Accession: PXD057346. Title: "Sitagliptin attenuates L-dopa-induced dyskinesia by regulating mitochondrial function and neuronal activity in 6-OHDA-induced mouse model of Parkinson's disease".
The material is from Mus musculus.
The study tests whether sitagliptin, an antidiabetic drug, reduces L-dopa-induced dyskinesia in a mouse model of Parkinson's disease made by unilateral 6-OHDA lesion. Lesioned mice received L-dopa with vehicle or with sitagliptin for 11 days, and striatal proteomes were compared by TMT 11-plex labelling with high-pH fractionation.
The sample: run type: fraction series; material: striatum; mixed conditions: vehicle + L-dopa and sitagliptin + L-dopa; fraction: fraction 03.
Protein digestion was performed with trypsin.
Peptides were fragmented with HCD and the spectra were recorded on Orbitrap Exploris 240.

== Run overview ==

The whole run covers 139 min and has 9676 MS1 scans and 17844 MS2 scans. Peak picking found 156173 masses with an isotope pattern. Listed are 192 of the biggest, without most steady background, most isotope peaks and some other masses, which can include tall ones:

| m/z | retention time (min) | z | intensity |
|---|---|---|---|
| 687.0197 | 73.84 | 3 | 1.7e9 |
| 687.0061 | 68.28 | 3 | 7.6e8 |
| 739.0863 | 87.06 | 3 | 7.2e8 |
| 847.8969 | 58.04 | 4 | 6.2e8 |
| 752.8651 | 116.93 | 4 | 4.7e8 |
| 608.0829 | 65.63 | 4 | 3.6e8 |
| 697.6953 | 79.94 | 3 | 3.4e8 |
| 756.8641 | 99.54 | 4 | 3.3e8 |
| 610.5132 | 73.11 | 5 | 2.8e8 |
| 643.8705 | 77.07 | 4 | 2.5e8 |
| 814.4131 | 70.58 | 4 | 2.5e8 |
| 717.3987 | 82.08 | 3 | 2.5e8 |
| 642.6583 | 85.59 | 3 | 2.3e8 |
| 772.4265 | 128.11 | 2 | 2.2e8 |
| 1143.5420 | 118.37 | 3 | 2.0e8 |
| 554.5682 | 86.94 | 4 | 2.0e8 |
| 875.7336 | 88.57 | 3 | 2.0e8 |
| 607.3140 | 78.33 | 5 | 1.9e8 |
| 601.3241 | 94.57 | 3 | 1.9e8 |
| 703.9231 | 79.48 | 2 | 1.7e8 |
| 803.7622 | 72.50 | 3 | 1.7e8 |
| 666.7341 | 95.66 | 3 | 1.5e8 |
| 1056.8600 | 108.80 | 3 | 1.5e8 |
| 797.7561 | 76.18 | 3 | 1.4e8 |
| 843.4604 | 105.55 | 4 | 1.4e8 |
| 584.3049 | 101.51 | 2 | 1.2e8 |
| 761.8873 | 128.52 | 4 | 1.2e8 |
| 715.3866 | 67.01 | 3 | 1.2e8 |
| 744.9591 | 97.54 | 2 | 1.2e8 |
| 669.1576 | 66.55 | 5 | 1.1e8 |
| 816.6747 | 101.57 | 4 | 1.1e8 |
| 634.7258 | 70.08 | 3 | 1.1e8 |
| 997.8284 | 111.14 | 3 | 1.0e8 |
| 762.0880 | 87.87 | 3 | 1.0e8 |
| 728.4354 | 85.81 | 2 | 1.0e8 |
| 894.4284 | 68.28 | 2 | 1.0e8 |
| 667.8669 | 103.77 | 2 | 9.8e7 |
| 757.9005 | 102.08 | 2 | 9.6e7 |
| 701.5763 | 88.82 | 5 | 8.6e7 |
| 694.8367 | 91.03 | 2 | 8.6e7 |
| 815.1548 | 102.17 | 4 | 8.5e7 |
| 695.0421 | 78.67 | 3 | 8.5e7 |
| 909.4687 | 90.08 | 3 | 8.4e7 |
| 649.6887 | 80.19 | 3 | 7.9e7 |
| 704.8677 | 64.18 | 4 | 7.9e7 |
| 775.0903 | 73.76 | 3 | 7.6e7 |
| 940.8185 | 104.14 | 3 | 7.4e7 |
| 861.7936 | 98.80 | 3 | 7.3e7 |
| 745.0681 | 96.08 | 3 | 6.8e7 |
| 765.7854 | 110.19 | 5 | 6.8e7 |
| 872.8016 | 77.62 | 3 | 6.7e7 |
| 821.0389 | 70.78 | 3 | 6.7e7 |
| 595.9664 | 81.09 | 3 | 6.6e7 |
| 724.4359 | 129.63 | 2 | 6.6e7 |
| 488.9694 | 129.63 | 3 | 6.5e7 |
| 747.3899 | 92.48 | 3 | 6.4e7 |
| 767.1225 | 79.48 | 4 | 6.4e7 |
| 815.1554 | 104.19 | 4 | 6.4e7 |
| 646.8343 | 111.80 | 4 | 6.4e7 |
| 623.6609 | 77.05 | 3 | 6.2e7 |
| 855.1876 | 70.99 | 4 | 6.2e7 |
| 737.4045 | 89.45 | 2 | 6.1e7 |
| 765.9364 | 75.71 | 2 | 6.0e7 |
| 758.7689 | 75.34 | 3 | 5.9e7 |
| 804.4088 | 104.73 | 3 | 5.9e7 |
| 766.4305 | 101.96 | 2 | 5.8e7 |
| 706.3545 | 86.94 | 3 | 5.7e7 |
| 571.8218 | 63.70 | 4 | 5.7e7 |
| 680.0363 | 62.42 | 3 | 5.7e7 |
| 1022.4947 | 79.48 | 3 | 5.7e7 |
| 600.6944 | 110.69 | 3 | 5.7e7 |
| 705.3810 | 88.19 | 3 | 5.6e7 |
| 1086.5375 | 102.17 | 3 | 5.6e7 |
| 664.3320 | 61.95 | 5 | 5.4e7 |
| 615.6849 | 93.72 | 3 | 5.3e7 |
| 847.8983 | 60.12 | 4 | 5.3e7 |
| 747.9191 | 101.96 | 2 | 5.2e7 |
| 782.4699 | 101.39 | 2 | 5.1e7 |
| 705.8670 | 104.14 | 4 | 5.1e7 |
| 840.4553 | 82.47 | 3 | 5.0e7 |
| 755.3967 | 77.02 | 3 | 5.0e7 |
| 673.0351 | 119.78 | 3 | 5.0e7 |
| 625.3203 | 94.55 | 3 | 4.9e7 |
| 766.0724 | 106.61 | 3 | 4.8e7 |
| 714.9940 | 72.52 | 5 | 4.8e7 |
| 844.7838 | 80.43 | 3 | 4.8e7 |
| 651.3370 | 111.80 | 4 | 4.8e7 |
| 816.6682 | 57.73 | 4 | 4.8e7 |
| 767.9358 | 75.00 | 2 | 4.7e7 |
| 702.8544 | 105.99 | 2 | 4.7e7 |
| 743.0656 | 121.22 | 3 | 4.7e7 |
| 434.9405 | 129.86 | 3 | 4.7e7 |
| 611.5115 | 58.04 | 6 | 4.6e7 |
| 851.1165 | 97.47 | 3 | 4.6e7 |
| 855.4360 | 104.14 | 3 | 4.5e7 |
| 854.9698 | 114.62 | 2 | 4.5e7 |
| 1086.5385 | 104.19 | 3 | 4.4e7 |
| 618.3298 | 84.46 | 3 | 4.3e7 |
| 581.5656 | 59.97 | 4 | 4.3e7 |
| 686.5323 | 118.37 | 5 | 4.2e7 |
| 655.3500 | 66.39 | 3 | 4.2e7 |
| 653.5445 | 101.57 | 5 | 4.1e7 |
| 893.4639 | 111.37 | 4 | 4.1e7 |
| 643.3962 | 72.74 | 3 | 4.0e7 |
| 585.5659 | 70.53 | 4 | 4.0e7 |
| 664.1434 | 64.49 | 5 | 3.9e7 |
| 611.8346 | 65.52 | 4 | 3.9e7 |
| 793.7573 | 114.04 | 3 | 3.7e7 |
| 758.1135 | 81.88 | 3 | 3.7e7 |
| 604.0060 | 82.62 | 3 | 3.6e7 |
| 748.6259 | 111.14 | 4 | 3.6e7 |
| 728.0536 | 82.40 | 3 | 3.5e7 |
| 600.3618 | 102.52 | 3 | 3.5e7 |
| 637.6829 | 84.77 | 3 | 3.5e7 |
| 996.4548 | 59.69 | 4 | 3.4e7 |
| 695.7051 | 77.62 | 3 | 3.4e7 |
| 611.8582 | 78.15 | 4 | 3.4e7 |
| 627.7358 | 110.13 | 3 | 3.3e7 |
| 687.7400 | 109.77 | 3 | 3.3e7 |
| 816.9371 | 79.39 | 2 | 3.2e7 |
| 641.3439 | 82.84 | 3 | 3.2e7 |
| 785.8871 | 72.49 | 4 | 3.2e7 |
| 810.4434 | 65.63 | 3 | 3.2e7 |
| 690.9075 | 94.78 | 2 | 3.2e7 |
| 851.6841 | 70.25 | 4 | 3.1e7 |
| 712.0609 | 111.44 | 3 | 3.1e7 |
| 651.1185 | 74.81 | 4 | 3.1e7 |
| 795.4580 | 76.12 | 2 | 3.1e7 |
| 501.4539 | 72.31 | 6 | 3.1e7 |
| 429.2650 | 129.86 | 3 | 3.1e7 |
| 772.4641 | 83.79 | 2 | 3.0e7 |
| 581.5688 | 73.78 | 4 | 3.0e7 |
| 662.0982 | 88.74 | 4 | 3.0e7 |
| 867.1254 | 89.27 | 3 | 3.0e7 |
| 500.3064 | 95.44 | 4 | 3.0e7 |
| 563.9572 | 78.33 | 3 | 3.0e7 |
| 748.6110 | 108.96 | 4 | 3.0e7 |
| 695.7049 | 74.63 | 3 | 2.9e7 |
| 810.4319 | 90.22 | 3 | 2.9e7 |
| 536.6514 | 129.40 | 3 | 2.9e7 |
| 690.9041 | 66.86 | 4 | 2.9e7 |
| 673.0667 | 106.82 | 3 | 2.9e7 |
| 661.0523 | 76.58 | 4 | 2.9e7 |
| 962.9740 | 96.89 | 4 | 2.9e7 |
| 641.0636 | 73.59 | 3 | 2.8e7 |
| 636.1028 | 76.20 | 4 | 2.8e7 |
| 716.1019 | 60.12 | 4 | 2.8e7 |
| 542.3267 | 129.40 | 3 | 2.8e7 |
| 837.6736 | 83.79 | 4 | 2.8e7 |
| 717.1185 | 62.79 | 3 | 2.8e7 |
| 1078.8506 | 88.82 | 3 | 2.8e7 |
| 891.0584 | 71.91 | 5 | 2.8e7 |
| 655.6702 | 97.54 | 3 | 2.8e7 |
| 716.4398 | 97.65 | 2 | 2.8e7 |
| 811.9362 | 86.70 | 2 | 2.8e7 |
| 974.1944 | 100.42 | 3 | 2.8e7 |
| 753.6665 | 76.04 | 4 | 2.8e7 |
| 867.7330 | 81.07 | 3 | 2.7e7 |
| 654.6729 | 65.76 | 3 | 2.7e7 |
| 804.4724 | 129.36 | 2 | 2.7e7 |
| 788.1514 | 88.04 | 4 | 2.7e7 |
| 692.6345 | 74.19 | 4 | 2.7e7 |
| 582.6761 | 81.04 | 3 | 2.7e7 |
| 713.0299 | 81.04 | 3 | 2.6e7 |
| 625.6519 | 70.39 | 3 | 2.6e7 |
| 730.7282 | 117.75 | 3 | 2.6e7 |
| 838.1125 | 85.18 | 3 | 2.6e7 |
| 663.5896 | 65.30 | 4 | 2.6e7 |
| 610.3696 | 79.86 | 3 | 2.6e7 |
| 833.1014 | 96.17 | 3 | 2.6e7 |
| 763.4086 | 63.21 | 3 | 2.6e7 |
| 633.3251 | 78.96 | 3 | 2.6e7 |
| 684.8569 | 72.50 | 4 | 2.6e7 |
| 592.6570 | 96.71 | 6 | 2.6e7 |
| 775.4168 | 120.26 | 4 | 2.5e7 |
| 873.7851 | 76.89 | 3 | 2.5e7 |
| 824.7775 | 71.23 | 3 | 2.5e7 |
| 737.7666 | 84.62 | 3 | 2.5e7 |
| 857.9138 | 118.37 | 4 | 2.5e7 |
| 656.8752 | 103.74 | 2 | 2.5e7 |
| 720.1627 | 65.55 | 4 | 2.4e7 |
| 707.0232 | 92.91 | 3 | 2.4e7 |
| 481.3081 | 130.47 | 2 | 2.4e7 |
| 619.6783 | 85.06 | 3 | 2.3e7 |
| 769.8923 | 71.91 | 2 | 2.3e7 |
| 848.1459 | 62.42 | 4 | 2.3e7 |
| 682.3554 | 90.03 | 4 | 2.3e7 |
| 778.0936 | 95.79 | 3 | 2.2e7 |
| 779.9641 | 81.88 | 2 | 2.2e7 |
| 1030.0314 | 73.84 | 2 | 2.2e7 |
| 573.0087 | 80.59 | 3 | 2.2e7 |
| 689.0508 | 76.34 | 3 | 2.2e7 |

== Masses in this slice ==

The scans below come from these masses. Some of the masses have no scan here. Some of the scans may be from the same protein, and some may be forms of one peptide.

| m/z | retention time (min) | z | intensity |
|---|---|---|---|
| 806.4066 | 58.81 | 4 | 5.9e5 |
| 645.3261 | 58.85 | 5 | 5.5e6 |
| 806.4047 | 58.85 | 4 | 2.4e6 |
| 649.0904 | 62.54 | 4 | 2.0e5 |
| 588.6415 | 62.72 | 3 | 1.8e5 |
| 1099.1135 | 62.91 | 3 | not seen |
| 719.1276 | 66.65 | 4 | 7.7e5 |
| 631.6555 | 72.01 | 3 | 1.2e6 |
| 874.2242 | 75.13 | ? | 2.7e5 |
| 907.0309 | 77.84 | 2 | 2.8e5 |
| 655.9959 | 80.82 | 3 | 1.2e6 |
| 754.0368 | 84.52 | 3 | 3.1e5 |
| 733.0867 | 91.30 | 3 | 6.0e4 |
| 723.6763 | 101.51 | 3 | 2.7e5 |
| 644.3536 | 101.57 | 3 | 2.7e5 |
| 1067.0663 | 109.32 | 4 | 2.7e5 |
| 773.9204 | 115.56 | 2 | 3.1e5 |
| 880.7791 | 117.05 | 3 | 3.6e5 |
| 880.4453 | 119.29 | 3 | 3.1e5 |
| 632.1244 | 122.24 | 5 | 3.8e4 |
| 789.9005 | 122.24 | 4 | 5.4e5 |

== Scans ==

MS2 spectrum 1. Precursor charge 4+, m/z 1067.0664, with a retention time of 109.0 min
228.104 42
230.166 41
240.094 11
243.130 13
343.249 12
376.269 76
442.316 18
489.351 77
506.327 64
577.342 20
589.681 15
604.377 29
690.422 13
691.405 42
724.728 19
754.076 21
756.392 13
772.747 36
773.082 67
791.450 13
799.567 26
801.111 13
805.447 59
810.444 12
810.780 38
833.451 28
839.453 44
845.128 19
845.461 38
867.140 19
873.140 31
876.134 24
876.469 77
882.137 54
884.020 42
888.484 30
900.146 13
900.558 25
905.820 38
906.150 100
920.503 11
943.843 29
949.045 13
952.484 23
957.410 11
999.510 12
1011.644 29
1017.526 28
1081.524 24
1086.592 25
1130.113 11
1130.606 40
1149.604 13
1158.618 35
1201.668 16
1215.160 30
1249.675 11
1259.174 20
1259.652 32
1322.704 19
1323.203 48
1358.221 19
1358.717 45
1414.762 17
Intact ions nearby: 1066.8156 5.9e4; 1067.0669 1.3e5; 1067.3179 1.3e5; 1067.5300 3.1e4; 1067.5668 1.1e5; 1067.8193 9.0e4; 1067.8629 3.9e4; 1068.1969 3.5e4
Peptide: (tmt)-IVK(tmt)PN(deam)GEK(tmt)PDEFESGISQALLELEM(ox)NSDLK(tmt) as its M+1 isotope, fairly high
Fragment annotation: 230.166 = tag ion, 243.130 = int LE, 343.249 = b1, 376.269 = y1, 442.316 = b2, 489.351 = y2, 506.327 = b5++, 589.681 = b10+++, 604.377 = y3, 691.405 = y4, 724.728 = b13+++, 756.392 = int PN(deam)GEK(tmt), 772.747 = b15+++, 773.082 = b15+++ 13C, 799.567 = b3, 805.447 = y5, 810.444 = b16+++, 810.780 = b16+++ 13C, 839.453 = b17+++, 882.137 = b18+++, 884.020 = b10++, 888.484 = y6-CH4SO, 905.820 = b19+++, 906.150 = b19+++ 13C, 952.484 = y6, 1011.644 = b5, 1017.526 = y7-CH4SO, 1081.524 = y7, 1086.592 = b13++, 1130.113 = b14++, 1130.606 = y8-CH4SO, 1149.604 = b15-H2O++, 1158.618 = b15++, 1215.160 = b16++, 1249.675 = b17-H2O++, 1259.652 = y9-CH4SO, 1322.704 = b18++, 1323.203 = b18++ 13C, 1358.221 = b19++, 1358.717 = b19++ 13C, 1414.762 = b20++

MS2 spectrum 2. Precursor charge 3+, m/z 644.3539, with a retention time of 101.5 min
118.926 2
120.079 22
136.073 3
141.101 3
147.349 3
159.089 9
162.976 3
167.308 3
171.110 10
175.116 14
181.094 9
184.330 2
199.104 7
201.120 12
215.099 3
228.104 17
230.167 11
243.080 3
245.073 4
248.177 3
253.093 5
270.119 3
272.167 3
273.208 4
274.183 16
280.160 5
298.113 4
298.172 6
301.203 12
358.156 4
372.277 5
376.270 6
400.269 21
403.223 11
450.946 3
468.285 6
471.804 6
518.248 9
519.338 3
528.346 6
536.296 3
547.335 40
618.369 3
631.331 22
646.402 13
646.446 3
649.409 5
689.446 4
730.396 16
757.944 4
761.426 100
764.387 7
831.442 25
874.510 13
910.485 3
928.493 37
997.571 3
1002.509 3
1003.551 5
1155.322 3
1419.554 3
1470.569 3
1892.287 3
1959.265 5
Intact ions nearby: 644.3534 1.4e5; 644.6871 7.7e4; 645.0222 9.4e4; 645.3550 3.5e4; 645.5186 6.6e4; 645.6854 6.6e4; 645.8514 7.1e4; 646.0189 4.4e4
Peptide: (tmt)-AVFVDLEPTVIDEVR, high
Fragment annotation: 120.079 = imm. F, 171.110 = int PT-CO, 175.116 = y1, 181.094 = int PT-H2O, 199.104 = int PT, 201.120 = int TV, 215.099 = int VD, 230.167 = tag ion, 245.073 = int DE, 273.208 = a1, 274.183 = y2, 280.160 = int PTV-H2O, 298.172 = int PTV, 301.203 = b1, 358.156 = int DLE, 372.277 = a2, 400.269 = b2, 403.223 = y3, 518.248 = y4, 519.338 = a3, 547.335 = b3, 631.331 = y5, 646.402 = b4, 730.396 = y6, 761.426 = b5, 831.442 = y7, 874.510 = b6, 910.485 = y8-H2O, 928.493 = y8, 1003.551 = b7

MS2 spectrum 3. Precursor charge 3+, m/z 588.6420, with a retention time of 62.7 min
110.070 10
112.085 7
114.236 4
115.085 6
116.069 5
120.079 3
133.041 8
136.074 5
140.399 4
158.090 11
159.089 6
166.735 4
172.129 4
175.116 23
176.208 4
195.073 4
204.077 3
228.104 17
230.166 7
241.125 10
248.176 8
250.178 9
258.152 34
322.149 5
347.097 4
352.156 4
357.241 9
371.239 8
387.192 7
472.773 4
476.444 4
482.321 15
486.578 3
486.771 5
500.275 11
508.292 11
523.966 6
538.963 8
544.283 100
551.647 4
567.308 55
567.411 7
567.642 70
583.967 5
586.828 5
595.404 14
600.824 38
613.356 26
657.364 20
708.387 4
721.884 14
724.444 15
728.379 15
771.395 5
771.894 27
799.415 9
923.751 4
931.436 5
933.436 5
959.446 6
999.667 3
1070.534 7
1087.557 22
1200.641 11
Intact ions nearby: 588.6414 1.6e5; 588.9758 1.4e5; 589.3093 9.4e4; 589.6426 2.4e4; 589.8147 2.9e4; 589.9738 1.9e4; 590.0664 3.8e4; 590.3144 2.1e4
Peptide: (tmt)-LRLEC(cam)ADLLEM(ox)R, high
Fragment annotation: 112.085 = imm. R-NH3, 133.041 = imm. C(cam), 158.090 = y1-NH3, 175.116 = y1, 230.166 = tag ion, 250.178 = b2++, 258.152 = y2-CH4SO, 322.149 = y2, 347.097 = int C(cam)AD, 371.239 = b4++, 387.192 = y3-CH4SO, 482.321 = b2-NH3, 486.771 = b6++, 500.275 = y4-CH4SO, 544.283 = b7++, 567.308 = p-CH4SO+++, 567.642 = p-CH4SO+++ 13C, 595.404 = b3-NH3, 600.824 = b8++, 613.356 = y5-CH4SO, 657.364 = b9++, 721.884 = b10++, 724.444 = b4-NH3, 728.379 = y6-CH4SO, 799.415 = y7-CH4SO, 959.446 = y8-CH4SO, 1070.534 = b7-NH3, 1087.557 = b7, 1200.641 = b8

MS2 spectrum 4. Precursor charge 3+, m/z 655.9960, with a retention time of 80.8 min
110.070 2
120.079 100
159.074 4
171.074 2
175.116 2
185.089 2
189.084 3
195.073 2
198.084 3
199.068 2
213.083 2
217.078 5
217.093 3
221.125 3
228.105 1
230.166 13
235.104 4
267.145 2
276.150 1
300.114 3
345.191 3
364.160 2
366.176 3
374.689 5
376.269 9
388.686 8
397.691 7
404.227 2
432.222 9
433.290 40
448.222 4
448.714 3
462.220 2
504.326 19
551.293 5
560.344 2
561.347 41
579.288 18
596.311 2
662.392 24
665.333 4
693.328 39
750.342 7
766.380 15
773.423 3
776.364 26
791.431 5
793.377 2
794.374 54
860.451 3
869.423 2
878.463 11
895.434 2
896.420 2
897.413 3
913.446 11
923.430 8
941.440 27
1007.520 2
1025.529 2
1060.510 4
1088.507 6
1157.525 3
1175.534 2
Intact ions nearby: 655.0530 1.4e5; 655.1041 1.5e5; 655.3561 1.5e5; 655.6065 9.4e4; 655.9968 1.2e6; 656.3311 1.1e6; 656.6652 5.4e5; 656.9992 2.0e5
Peptide: (tmt)-DSFNTFFSETGAGK(tmt), high
Fragment annotation: 120.079 = imm. F, 159.074 = int TG, 189.084 = int SE-CO, 199.068 = int SE-H2O, 217.078 = int SE, 217.093 = int SF-H2O, 230.166 = tag ion, 235.104 = int SF, 345.191 = b1, 376.269 = y1, 404.227 = a2, 432.222 = b2, 433.290 = y2, 504.326 = y3, 551.293 = a3, 561.347 = y4, 579.288 = b3, 662.392 = y5, 665.333 = a4, 693.328 = b4, 766.380 = a5, 773.423 = y6-H2O, 776.364 = b5-H2O, 791.431 = y6, 794.374 = b5, 860.451 = y7-H2O, 878.463 = y7, 913.446 = a6, 923.430 = b6-H2O, 941.440 = b6, 1007.520 = y8-H2O, 1025.529 = y8, 1060.510 = a7, 1088.507 = b7, 1157.525 = b8-H2O, 1175.534 = b8

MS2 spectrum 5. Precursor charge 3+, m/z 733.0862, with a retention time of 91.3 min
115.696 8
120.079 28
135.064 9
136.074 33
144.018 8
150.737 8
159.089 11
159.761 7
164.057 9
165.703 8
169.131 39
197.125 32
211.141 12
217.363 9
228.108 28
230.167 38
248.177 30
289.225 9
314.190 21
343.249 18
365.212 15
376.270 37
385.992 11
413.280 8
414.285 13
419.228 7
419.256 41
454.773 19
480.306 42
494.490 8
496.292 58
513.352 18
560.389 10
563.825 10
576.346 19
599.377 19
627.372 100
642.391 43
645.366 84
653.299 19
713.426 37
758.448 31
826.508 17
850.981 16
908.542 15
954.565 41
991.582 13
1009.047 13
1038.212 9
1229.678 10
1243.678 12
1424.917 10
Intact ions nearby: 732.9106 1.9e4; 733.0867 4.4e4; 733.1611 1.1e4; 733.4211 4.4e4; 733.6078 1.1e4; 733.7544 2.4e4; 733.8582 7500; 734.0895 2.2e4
Peptide: (tmt)-IHFPLATYAPVIS(-h2o)AEK(tmt), fairly high
Fragment annotation: 120.079 = imm. F, 136.074 = imm. Y, 169.131 = int PV-CO, 197.125 = int PV, 211.141 = int PL, 230.167 = tag ion, 314.190 = b3++, 343.249 = b1, 376.270 = y1, 419.256 = b5++, 454.773 = b6++, 480.306 = b2, 496.292 = b7-H2O++, 576.346 = y3, 599.377 = a3, 627.372 = b3, 645.366 = y4, 758.448 = y5, 908.542 = b6, 954.565 = y7, 991.582 = b7-H2O, 1243.678 = b9

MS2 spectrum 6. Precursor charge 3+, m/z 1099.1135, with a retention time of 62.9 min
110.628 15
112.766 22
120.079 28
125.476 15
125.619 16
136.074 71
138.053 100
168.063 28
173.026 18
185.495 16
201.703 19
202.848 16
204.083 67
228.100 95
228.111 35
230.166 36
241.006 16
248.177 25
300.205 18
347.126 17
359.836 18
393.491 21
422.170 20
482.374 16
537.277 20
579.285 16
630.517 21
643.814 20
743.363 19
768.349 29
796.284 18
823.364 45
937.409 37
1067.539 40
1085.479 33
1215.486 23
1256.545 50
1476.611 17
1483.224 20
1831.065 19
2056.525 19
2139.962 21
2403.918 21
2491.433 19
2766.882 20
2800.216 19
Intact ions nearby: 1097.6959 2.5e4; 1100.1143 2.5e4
Peptide: (tmt)-NSYNDSDAMSSSYESYDEEEEEEK(tmt), low
Fragment annotation: 136.074 = imm. Y, 823.364 = b5, 1476.611 = y23++, 2403.918 = b19

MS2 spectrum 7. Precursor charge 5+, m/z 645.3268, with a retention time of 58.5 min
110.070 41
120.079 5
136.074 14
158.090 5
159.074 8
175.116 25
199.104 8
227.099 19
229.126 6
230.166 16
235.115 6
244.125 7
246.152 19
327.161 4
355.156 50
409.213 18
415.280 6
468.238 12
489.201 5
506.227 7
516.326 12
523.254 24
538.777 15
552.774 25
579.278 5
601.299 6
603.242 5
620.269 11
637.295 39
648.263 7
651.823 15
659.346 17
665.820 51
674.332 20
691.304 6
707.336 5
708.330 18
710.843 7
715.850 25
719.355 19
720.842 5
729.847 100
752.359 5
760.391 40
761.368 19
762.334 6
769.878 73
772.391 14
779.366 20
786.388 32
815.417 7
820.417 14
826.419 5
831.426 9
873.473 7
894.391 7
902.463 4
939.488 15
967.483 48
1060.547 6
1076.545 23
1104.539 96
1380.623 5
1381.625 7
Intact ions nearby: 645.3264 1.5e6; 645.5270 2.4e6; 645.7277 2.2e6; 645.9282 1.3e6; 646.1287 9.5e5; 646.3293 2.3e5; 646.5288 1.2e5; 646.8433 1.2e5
Peptide: TGTYRQLFHPEQLITGK(tmt)EDAANNYAR, high
Fragment annotation: 110.070 = imm. H, 120.079 = imm. F, 136.074 = imm. Y, 158.090 = y1-NH3, 159.074 = b2, 175.116 = y1, 199.104 = int PE-CO, 227.099 = int PE, 229.126 = y2-NH3, 230.166 = tag ion, 235.115 = int HP, 246.152 = y2, 355.156 = int PEQ, 409.213 = y3, 415.280 = int GK(tmt), 468.238 = int PEQL, 506.227 = y4-NH3, 516.326 = int TGK(tmt), 523.254 = y4, 552.774 = b9++, 579.278 = b5, 601.299 = b10++, 620.269 = y5-NH3, 637.295 = y5, 659.346 = int GK(tmt)ED, 665.820 = b11++, 691.304 = y6-NH3, 707.336 = b6, 708.330 = y6, 710.843 = y11-NH3++, 719.355 = y11++, 720.842 = b12-H2O++, 729.847 = b12++, 761.368 = y12-NH3++, 762.334 = y7-NH3, 769.878 = y12++, 779.366 = y7, 786.388 = b13++, 815.417 = b19+++, 820.417 = b7, 826.419 = y13++, 894.391 = y8, 939.488 = a8, 967.483 = b8, 1076.545 = a9, 1104.539 = b9

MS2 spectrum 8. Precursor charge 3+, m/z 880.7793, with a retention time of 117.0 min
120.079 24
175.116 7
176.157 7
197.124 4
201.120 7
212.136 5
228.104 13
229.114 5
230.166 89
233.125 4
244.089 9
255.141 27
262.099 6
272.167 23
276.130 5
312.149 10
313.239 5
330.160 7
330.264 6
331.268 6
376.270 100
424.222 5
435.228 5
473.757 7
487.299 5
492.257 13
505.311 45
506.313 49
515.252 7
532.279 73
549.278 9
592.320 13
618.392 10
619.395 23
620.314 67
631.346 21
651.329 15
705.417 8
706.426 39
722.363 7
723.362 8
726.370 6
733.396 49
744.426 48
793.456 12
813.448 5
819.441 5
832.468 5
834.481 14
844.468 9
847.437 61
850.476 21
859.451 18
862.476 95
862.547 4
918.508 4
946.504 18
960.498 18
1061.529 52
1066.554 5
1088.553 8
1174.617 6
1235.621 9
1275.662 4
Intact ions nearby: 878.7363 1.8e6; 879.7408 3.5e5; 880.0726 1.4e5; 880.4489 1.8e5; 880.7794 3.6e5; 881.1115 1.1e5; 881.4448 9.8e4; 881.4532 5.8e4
Peptide: (tmt)-FDGALNVDLTEFQTN(deam)LVPYPR as its M+1 isotope, fairly high
Fragment annotation: 120.079 = imm. F, 175.116 = y1, 197.124 = int VP, 201.120 = int DL-CO, 229.114 = int DL, 230.166 = tag ion, 244.089 = int DGA, 255.141 = y2-NH3, 272.167 = y2, 276.130 = int FQ, 312.149 = int DLT-H2O, 330.160 = int DLT, 435.228 = y3, 492.257 = b2, 515.252 = y4-NH3, 532.279 = y4, 549.278 = b3, 592.320 = a4, 620.314 = b4, 631.346 = y5, 733.396 = b5, 744.426 = y6, 819.441 = a6, 847.437 = b6, 859.451 = y7, 918.508 = a7, 946.504 = b7, 960.498 = y8, 1061.529 = b8, 1088.553 = y9, 1174.617 = b9, 1235.621 = y10, 1275.662 = b10

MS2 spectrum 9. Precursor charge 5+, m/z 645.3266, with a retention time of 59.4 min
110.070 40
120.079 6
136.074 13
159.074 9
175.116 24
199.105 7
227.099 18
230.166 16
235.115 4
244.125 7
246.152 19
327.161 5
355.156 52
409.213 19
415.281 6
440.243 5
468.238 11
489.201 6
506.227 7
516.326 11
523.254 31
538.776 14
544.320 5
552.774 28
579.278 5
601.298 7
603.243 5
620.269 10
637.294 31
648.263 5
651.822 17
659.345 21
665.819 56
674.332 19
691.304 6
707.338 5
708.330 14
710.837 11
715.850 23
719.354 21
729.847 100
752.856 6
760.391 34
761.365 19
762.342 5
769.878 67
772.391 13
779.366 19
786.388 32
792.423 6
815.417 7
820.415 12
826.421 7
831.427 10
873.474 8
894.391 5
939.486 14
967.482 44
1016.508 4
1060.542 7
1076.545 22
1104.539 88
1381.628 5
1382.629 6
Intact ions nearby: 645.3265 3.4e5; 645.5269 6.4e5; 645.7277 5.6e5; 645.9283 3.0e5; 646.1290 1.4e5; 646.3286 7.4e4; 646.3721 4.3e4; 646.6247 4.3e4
The same precursor as scan 7. Shared peaks include scan 7's y4, y5, y6, y7, y8, y11++, y12++ and y13++.
Peptide: TGTYRQLFHPEQLITGK(tmt)EDAANNYAR, high
Fragment annotation: 110.070 = imm. H, 120.079 = imm. F, 136.074 = imm. Y, 159.074 = b2, 175.116 = y1, 199.105 = int PE-CO, 227.099 = int PE, 230.166 = tag ion, 235.115 = int HP, 246.152 = y2, 355.156 = int PEQ, 409.213 = y3, 415.281 = int GK(tmt), 468.238 = int PEQL, 506.227 = y4-NH3, 516.326 = int TGK(tmt), 523.254 = y4, 544.320 = int GK(tmt)E, 552.774 = b9++, 579.278 = b5, 601.298 = b10++, 620.269 = y5-NH3, 637.294 = y5, 659.345 = int GK(tmt)ED, 665.819 = b11++, 691.304 = y6-NH3, 707.338 = b6, 708.330 = y6, 710.837 = y11-NH3++, 719.354 = y11++, 729.847 = b12++, 761.365 = y12-NH3++, 762.342 = y7-NH3, 769.878 = y12++, 779.366 = y7, 786.388 = b13++, 792.423 = a7, 815.417 = b19+++, 820.415 = b7, 826.421 = y13++, 894.391 = y8, 939.486 = a8, 967.482 = b8, 1076.545 = a9, 1104.539 = b9

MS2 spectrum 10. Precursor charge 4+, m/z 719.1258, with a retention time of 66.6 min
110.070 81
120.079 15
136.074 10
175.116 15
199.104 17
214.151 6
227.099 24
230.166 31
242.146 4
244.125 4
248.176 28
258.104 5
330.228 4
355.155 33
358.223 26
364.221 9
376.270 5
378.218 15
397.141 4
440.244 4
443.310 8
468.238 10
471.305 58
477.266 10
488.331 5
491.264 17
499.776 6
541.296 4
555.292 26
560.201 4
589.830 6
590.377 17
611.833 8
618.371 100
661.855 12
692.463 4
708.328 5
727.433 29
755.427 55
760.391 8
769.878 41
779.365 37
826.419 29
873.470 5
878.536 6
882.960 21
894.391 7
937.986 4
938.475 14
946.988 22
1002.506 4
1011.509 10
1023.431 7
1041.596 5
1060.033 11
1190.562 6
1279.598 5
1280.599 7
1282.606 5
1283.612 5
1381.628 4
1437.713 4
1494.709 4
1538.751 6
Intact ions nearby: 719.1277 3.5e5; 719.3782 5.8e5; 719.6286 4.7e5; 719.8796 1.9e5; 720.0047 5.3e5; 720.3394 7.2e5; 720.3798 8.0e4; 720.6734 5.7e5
Compared with scan 9, the neutral mass is about 349.12 Da lighter. The peaks in common include scan 9's y1, y6, y7, y8, y12++ and y13++. Moved by the same mass, divided by the ion's charge: scan 9's b6 to 358.223 (b1 here), b7 to 471.305 (b2 here), b8 to 618.371 (b3 here), b9 to 755.427 (b4 here), b9++ to 378.218 (b4++ here).
Peptide: (tmt)-QLFHPEQLITGK(tmt)EDAANNYAR, high
Fragment annotation: 110.070 = imm. H, 120.079 = imm. F, 136.074 = imm. Y, 175.116 = y1, 199.104 = int PE-CO, 214.151 = int QL-CO, 227.099 = int PE, 230.166 = tag ion, 242.146 = int QL, 258.104 = int EQ, 330.228 = a1, 355.155 = int PEQ, 358.223 = b1, 378.218 = b4++, 443.310 = a2, 468.238 = int PEQL, 471.305 = b2, 491.264 = b6++, 555.292 = b7++, 590.377 = a3, 611.833 = b8++, 618.371 = b3, 708.328 = y6, 727.433 = a4, 755.427 = b4, 769.878 = y12++, 779.365 = y7, 826.419 = y13++, 882.960 = y14++, 894.391 = y8, 937.986 = y15-H2O++, 938.475 = y15-NH3++, 946.988 = y15++, 1002.506 = y16-H2O++, 1011.509 = y16++, 1023.431 = y9, 1060.033 = y17++, 1437.713 = y11, 1538.751 = y12

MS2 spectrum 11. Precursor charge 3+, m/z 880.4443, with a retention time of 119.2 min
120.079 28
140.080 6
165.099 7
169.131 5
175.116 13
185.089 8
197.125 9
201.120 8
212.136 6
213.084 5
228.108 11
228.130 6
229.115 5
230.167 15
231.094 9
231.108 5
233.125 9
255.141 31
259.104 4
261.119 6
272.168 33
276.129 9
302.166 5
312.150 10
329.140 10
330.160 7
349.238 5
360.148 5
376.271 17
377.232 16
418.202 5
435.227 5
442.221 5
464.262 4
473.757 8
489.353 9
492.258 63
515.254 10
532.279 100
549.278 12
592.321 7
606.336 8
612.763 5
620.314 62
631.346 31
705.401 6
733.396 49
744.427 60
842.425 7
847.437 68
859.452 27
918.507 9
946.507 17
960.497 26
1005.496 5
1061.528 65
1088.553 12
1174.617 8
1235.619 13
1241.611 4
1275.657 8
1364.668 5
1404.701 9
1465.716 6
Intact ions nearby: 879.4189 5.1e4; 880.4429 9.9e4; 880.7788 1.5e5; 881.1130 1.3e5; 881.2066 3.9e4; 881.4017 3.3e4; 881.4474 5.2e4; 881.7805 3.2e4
Peptide: (tmt)-FDGALNVDLTEFQTN(deam)LVPYPR, high
Fragment annotation: 120.079 = imm. F, 169.131 = int VP-CO, 175.116 = y1, 197.125 = int VP, 201.120 = int DL-CO, 213.084 = int TE-H2O, 228.130 = int LN, 229.115 = int DL, 230.167 = tag ion, 231.094 = int TE, 233.125 = int PY-CO, 255.141 = y2-NH3, 261.119 = int PY, 272.168 = y2, 276.129 = int FQ, 312.150 = int DLT-H2O, 329.140 = int NVD, 330.160 = int DLT, 349.238 = a1, 377.232 = b1, 418.202 = y3-NH3, 435.227 = y3, 442.221 = int LNVD, 464.262 = a2, 492.258 = b2, 515.254 = y4-NH3, 532.279 = y4, 549.278 = b3, 592.321 = a4, 620.314 = b4, 631.346 = y5, 705.401 = a5, 733.396 = b5, 744.427 = y6, 842.425 = y7-NH3, 847.437 = b6, 859.452 = y7, 918.507 = a7, 946.507 = b7, 960.497 = y8, 1061.528 = b8, 1088.553 = y9, 1174.617 = b9, 1235.619 = y10, 1275.657 = b10, 1364.668 = y11, 1404.701 = b11, 1465.716 = y12

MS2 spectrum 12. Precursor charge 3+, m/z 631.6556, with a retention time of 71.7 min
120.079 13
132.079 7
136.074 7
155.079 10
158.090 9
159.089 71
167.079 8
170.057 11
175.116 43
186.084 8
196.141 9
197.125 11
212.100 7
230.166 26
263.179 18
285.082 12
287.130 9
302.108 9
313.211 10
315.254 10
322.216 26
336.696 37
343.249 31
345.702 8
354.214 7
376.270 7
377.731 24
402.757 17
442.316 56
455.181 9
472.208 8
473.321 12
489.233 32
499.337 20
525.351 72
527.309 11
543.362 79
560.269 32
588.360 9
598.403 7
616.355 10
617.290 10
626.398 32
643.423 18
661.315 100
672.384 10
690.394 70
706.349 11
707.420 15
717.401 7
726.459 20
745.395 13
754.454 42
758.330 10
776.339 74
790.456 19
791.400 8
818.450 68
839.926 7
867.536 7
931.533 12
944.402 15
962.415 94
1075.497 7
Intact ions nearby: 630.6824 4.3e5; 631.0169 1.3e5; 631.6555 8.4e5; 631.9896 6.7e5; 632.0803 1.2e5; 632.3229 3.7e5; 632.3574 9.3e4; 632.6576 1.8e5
Peptide: (tmt)-LVTM(ox)QIWDTAGQER, high
Fragment annotation: 158.090 = y1-NH3, 159.089 = imm. W, 175.116 = y1, 186.084 = int GQ, 230.166 = tag ion, 287.130 = y2-NH3, 302.108 = int WD, 315.254 = a1, 343.249 = b1, 442.316 = b2, 472.208 = y4-NH3, 489.233 = y4, 525.351 = b3-H2O, 543.362 = b3, 560.269 = y5, 626.398 = b4-CH4SO, 661.315 = y6, 672.384 = b4-H2O, 690.394 = b4, 754.454 = b5-CH4SO, 758.330 = y7-H2O, 776.339 = y7, 790.456 = a5, 818.450 = b5, 867.536 = b6-CH4SO, 931.533 = b6, 944.402 = y8-H2O, 962.415 = y8, 1075.497 = y9

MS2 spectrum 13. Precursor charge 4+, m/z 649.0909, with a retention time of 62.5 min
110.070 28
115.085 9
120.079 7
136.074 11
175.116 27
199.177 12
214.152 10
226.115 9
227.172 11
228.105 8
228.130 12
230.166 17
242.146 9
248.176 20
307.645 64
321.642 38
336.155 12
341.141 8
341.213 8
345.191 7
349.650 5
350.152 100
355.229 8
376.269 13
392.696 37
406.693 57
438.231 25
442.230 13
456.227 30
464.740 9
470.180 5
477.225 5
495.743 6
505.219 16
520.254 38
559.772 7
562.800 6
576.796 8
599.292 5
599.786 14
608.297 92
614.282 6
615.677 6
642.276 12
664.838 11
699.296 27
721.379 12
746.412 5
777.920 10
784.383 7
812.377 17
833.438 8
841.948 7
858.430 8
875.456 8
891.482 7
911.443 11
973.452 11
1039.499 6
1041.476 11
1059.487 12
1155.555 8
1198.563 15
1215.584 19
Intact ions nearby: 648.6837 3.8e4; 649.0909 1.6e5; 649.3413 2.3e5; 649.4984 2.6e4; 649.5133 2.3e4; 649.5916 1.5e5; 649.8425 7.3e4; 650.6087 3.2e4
Peptide: (tmt)-DC(cam)HGLVQILIPQDESAASVRR, high
Fragment annotation: 110.070 = imm. H, 175.116 = y1, 199.177 = int IL-CO, 214.152 = int QI-CO, 226.115 = int PQ, 227.172 = int IL, 228.130 = int VQ, 230.166 = tag ion, 242.146 = int QI, 321.642 = b3++, 341.141 = int PQD, 341.213 = int LVQ, 345.191 = b1, 350.152 = b4++, 355.229 = int QIL, 406.693 = b5++, 438.231 = y8++, 456.227 = b6++, 470.180 = int PQDE, 477.225 = a2, 495.743 = y9++, 505.219 = b2, 520.254 = b7++, 559.772 = y10++, 576.796 = b8++, 599.292 = y11-H2O++, 599.786 = y11-NH3++, 608.297 = y11++, 614.282 = a3, 642.276 = b3, 664.838 = y12++, 699.296 = b4, 721.379 = y13++, 746.412 = y7, 777.920 = y14++, 784.383 = a5, 812.377 = b5, 833.438 = y15-NH3++, 841.948 = y15++, 858.430 = y8-NH3, 875.456 = y8, 891.482 = y16++, 911.443 = b6, 973.452 = y9-NH3, 1039.499 = b7, 1198.563 = y11-NH3, 1215.584 = y11

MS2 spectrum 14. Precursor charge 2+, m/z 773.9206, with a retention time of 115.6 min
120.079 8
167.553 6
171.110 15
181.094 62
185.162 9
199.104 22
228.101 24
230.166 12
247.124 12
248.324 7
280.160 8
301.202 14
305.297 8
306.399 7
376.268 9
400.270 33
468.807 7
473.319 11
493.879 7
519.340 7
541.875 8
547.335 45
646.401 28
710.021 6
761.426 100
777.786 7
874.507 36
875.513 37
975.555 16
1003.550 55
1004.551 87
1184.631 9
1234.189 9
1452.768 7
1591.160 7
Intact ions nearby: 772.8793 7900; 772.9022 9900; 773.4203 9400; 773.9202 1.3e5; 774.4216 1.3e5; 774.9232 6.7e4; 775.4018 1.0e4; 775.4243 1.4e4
Against scan 2, this peptide measures about 384.21 Da lighter. Recurring here: scan 2's b1, b2, b3, b4, b5, b6 and b7. Shifted by that mass: scan 2's y5 to 247.124 (y2 here).
Peptide: (tmt)-AVFVDLEPTVID, high
Fragment annotation: 120.079 = imm. F, 171.110 = int PT-CO, 181.094 = int PT-H2O, 199.104 = int PT, 230.166 = tag ion, 247.124 = y2, 301.202 = b1, 400.270 = b2, 519.340 = a3, 547.335 = b3, 646.401 = b4, 761.426 = b5, 874.507 = b6, 875.513 = b6 13C, 975.555 = a7, 1003.550 = b7

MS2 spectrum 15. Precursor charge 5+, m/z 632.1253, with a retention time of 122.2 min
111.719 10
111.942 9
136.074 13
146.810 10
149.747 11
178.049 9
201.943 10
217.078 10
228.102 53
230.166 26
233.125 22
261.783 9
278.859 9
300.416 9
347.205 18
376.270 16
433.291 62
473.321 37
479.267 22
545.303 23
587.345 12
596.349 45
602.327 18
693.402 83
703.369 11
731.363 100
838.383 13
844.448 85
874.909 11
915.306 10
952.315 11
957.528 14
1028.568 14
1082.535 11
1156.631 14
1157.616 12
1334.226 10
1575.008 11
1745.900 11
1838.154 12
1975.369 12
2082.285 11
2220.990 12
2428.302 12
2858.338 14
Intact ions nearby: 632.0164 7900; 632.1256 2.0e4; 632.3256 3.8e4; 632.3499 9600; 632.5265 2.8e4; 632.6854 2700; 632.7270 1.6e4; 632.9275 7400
Peptide: (tmt)-VTN(deam)GELLAQYMAEAASELGPSTPYGK(tmt), fairly high
Fragment annotation: 136.074 = imm. Y, 217.078 = int TN(deam), 230.166 = tag ion, 347.205 = y4++, 376.270 = y1, 433.291 = y2, 545.303 = b3, 596.349 = y3, 602.327 = b4, 693.402 = y4, 703.369 = a5, 731.363 = b5, 844.448 = b6, 957.528 = b7, 1028.568 = b8, 1156.631 = b9

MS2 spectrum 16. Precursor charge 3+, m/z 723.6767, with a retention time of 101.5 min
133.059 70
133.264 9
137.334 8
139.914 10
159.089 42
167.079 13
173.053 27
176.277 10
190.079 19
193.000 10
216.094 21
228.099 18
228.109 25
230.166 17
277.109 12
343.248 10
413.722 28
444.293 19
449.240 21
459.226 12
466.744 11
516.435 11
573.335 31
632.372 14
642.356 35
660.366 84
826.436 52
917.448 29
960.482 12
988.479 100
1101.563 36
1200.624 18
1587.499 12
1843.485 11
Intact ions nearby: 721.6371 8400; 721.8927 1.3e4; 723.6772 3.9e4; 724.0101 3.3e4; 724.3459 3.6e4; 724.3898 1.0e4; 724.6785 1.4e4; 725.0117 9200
Peptide: (tmt)-LTESPC(cam)ALVASQYGWSGN, high
Fragment annotation: 133.059 = y1, 159.089 = imm. W, 173.053 = y2-NH3, 190.079 = y2, 216.094 = int SQ, 230.166 = tag ion, 277.109 = y3, 343.248 = b1, 444.293 = b2, 573.335 = b3, 632.372 = a4, 642.356 = b4-H2O, 660.366 = b4, 917.448 = b6, 960.482 = a7, 988.479 = b7, 1101.563 = b8, 1200.624 = b9

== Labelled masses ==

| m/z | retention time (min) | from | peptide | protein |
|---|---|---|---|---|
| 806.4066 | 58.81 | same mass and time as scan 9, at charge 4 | TGTYRQLFHPEQLITGK(tmt)EDAANNYAR | Tuba1a (or a close relative) |
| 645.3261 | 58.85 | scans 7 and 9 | TGTYRQLFHPEQLITGK(tmt)EDAANNYAR | Tuba1a (or a close relative) |
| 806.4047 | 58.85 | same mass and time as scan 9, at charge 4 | TGTYRQLFHPEQLITGK(tmt)EDAANNYAR | Tuba1a (or a close relative) |
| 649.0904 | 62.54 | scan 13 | (tmt)-DC(cam)HGLVQILIPQDESAASVRR | Dars2 |
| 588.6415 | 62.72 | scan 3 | (tmt)-LRLEC(cam)ADLLEM(ox)R | Dars2 |
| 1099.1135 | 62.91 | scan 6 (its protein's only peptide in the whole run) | (tmt)-NSYNDSDAMSSSYESYDEEEEEEK(tmt) (uncertain) | Afap1l1, if the peptide is right (rests on one peptide) |
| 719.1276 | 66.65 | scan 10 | (tmt)-QLFHPEQLITGK(tmt)EDAANNYAR | Tuba1a (or a close relative) |
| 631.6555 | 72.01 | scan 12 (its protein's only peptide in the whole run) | (tmt)-LVTM(ox)QIWDTAGQER | Rab7a (rests on one peptide) |
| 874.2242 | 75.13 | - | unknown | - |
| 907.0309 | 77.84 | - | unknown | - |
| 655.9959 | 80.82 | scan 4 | (tmt)-DSFNTFFSETGAGK(tmt) | Tuba1a (or a close relative) |
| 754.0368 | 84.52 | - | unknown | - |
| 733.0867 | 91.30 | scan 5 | (tmt)-IHFPLATYAPVIS(-h2o)AEK(tmt) | Tuba1a (or a close relative) |
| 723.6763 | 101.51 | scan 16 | (tmt)-LTESPC(cam)ALVASQYGWSGN | Hsp90b1 |
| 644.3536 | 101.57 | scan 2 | (tmt)-AVFVDLEPTVIDEVR | Tuba1a (or a close relative) |
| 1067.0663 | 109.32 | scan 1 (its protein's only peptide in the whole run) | (tmt)-IVK(tmt)PN(deam)GEK(tmt)PDEFESGISQALLELEM(ox)NSDLK(tmt) as its M+1 isotope | Rps7 (rests on one peptide) |
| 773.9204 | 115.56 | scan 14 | (tmt)-AVFVDLEPTVID | Tuba1a (or a close relative) |
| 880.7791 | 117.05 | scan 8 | (tmt)-FDGALNVDLTEFQTN(deam)LVPYPR as its M+1 isotope | Tuba1a (or a close relative) |
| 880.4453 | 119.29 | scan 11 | (tmt)-FDGALNVDLTEFQTN(deam)LVPYPR | Tuba1a (or a close relative) |
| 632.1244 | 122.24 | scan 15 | (tmt)-VTN(deam)GELLAQYMAEAASELGPSTPYGK(tmt) | Sh3glb2 |
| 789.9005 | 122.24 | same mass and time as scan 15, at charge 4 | (tmt)-VTN(deam)GELLAQYMAEAASELGPSTPYGK(tmt) | Sh3glb2 |

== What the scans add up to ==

- Scans 2, 4, 5, 7, 8, 9, 10, 11 and 14: 7 peptides of Tubulin alpha-1A chain (Tuba1a, P68369). These scans cover residues 47-60, 65-105 and 244-280 of its 451 residues. Each could also come from a close relative.
- Scans 3 and 13: 2 peptides of Aspartate--tRNA ligase, mitochondrial (Dars2, Q8BIP0). These scans cover residues 84-104 and 454-465 of its 653 residues.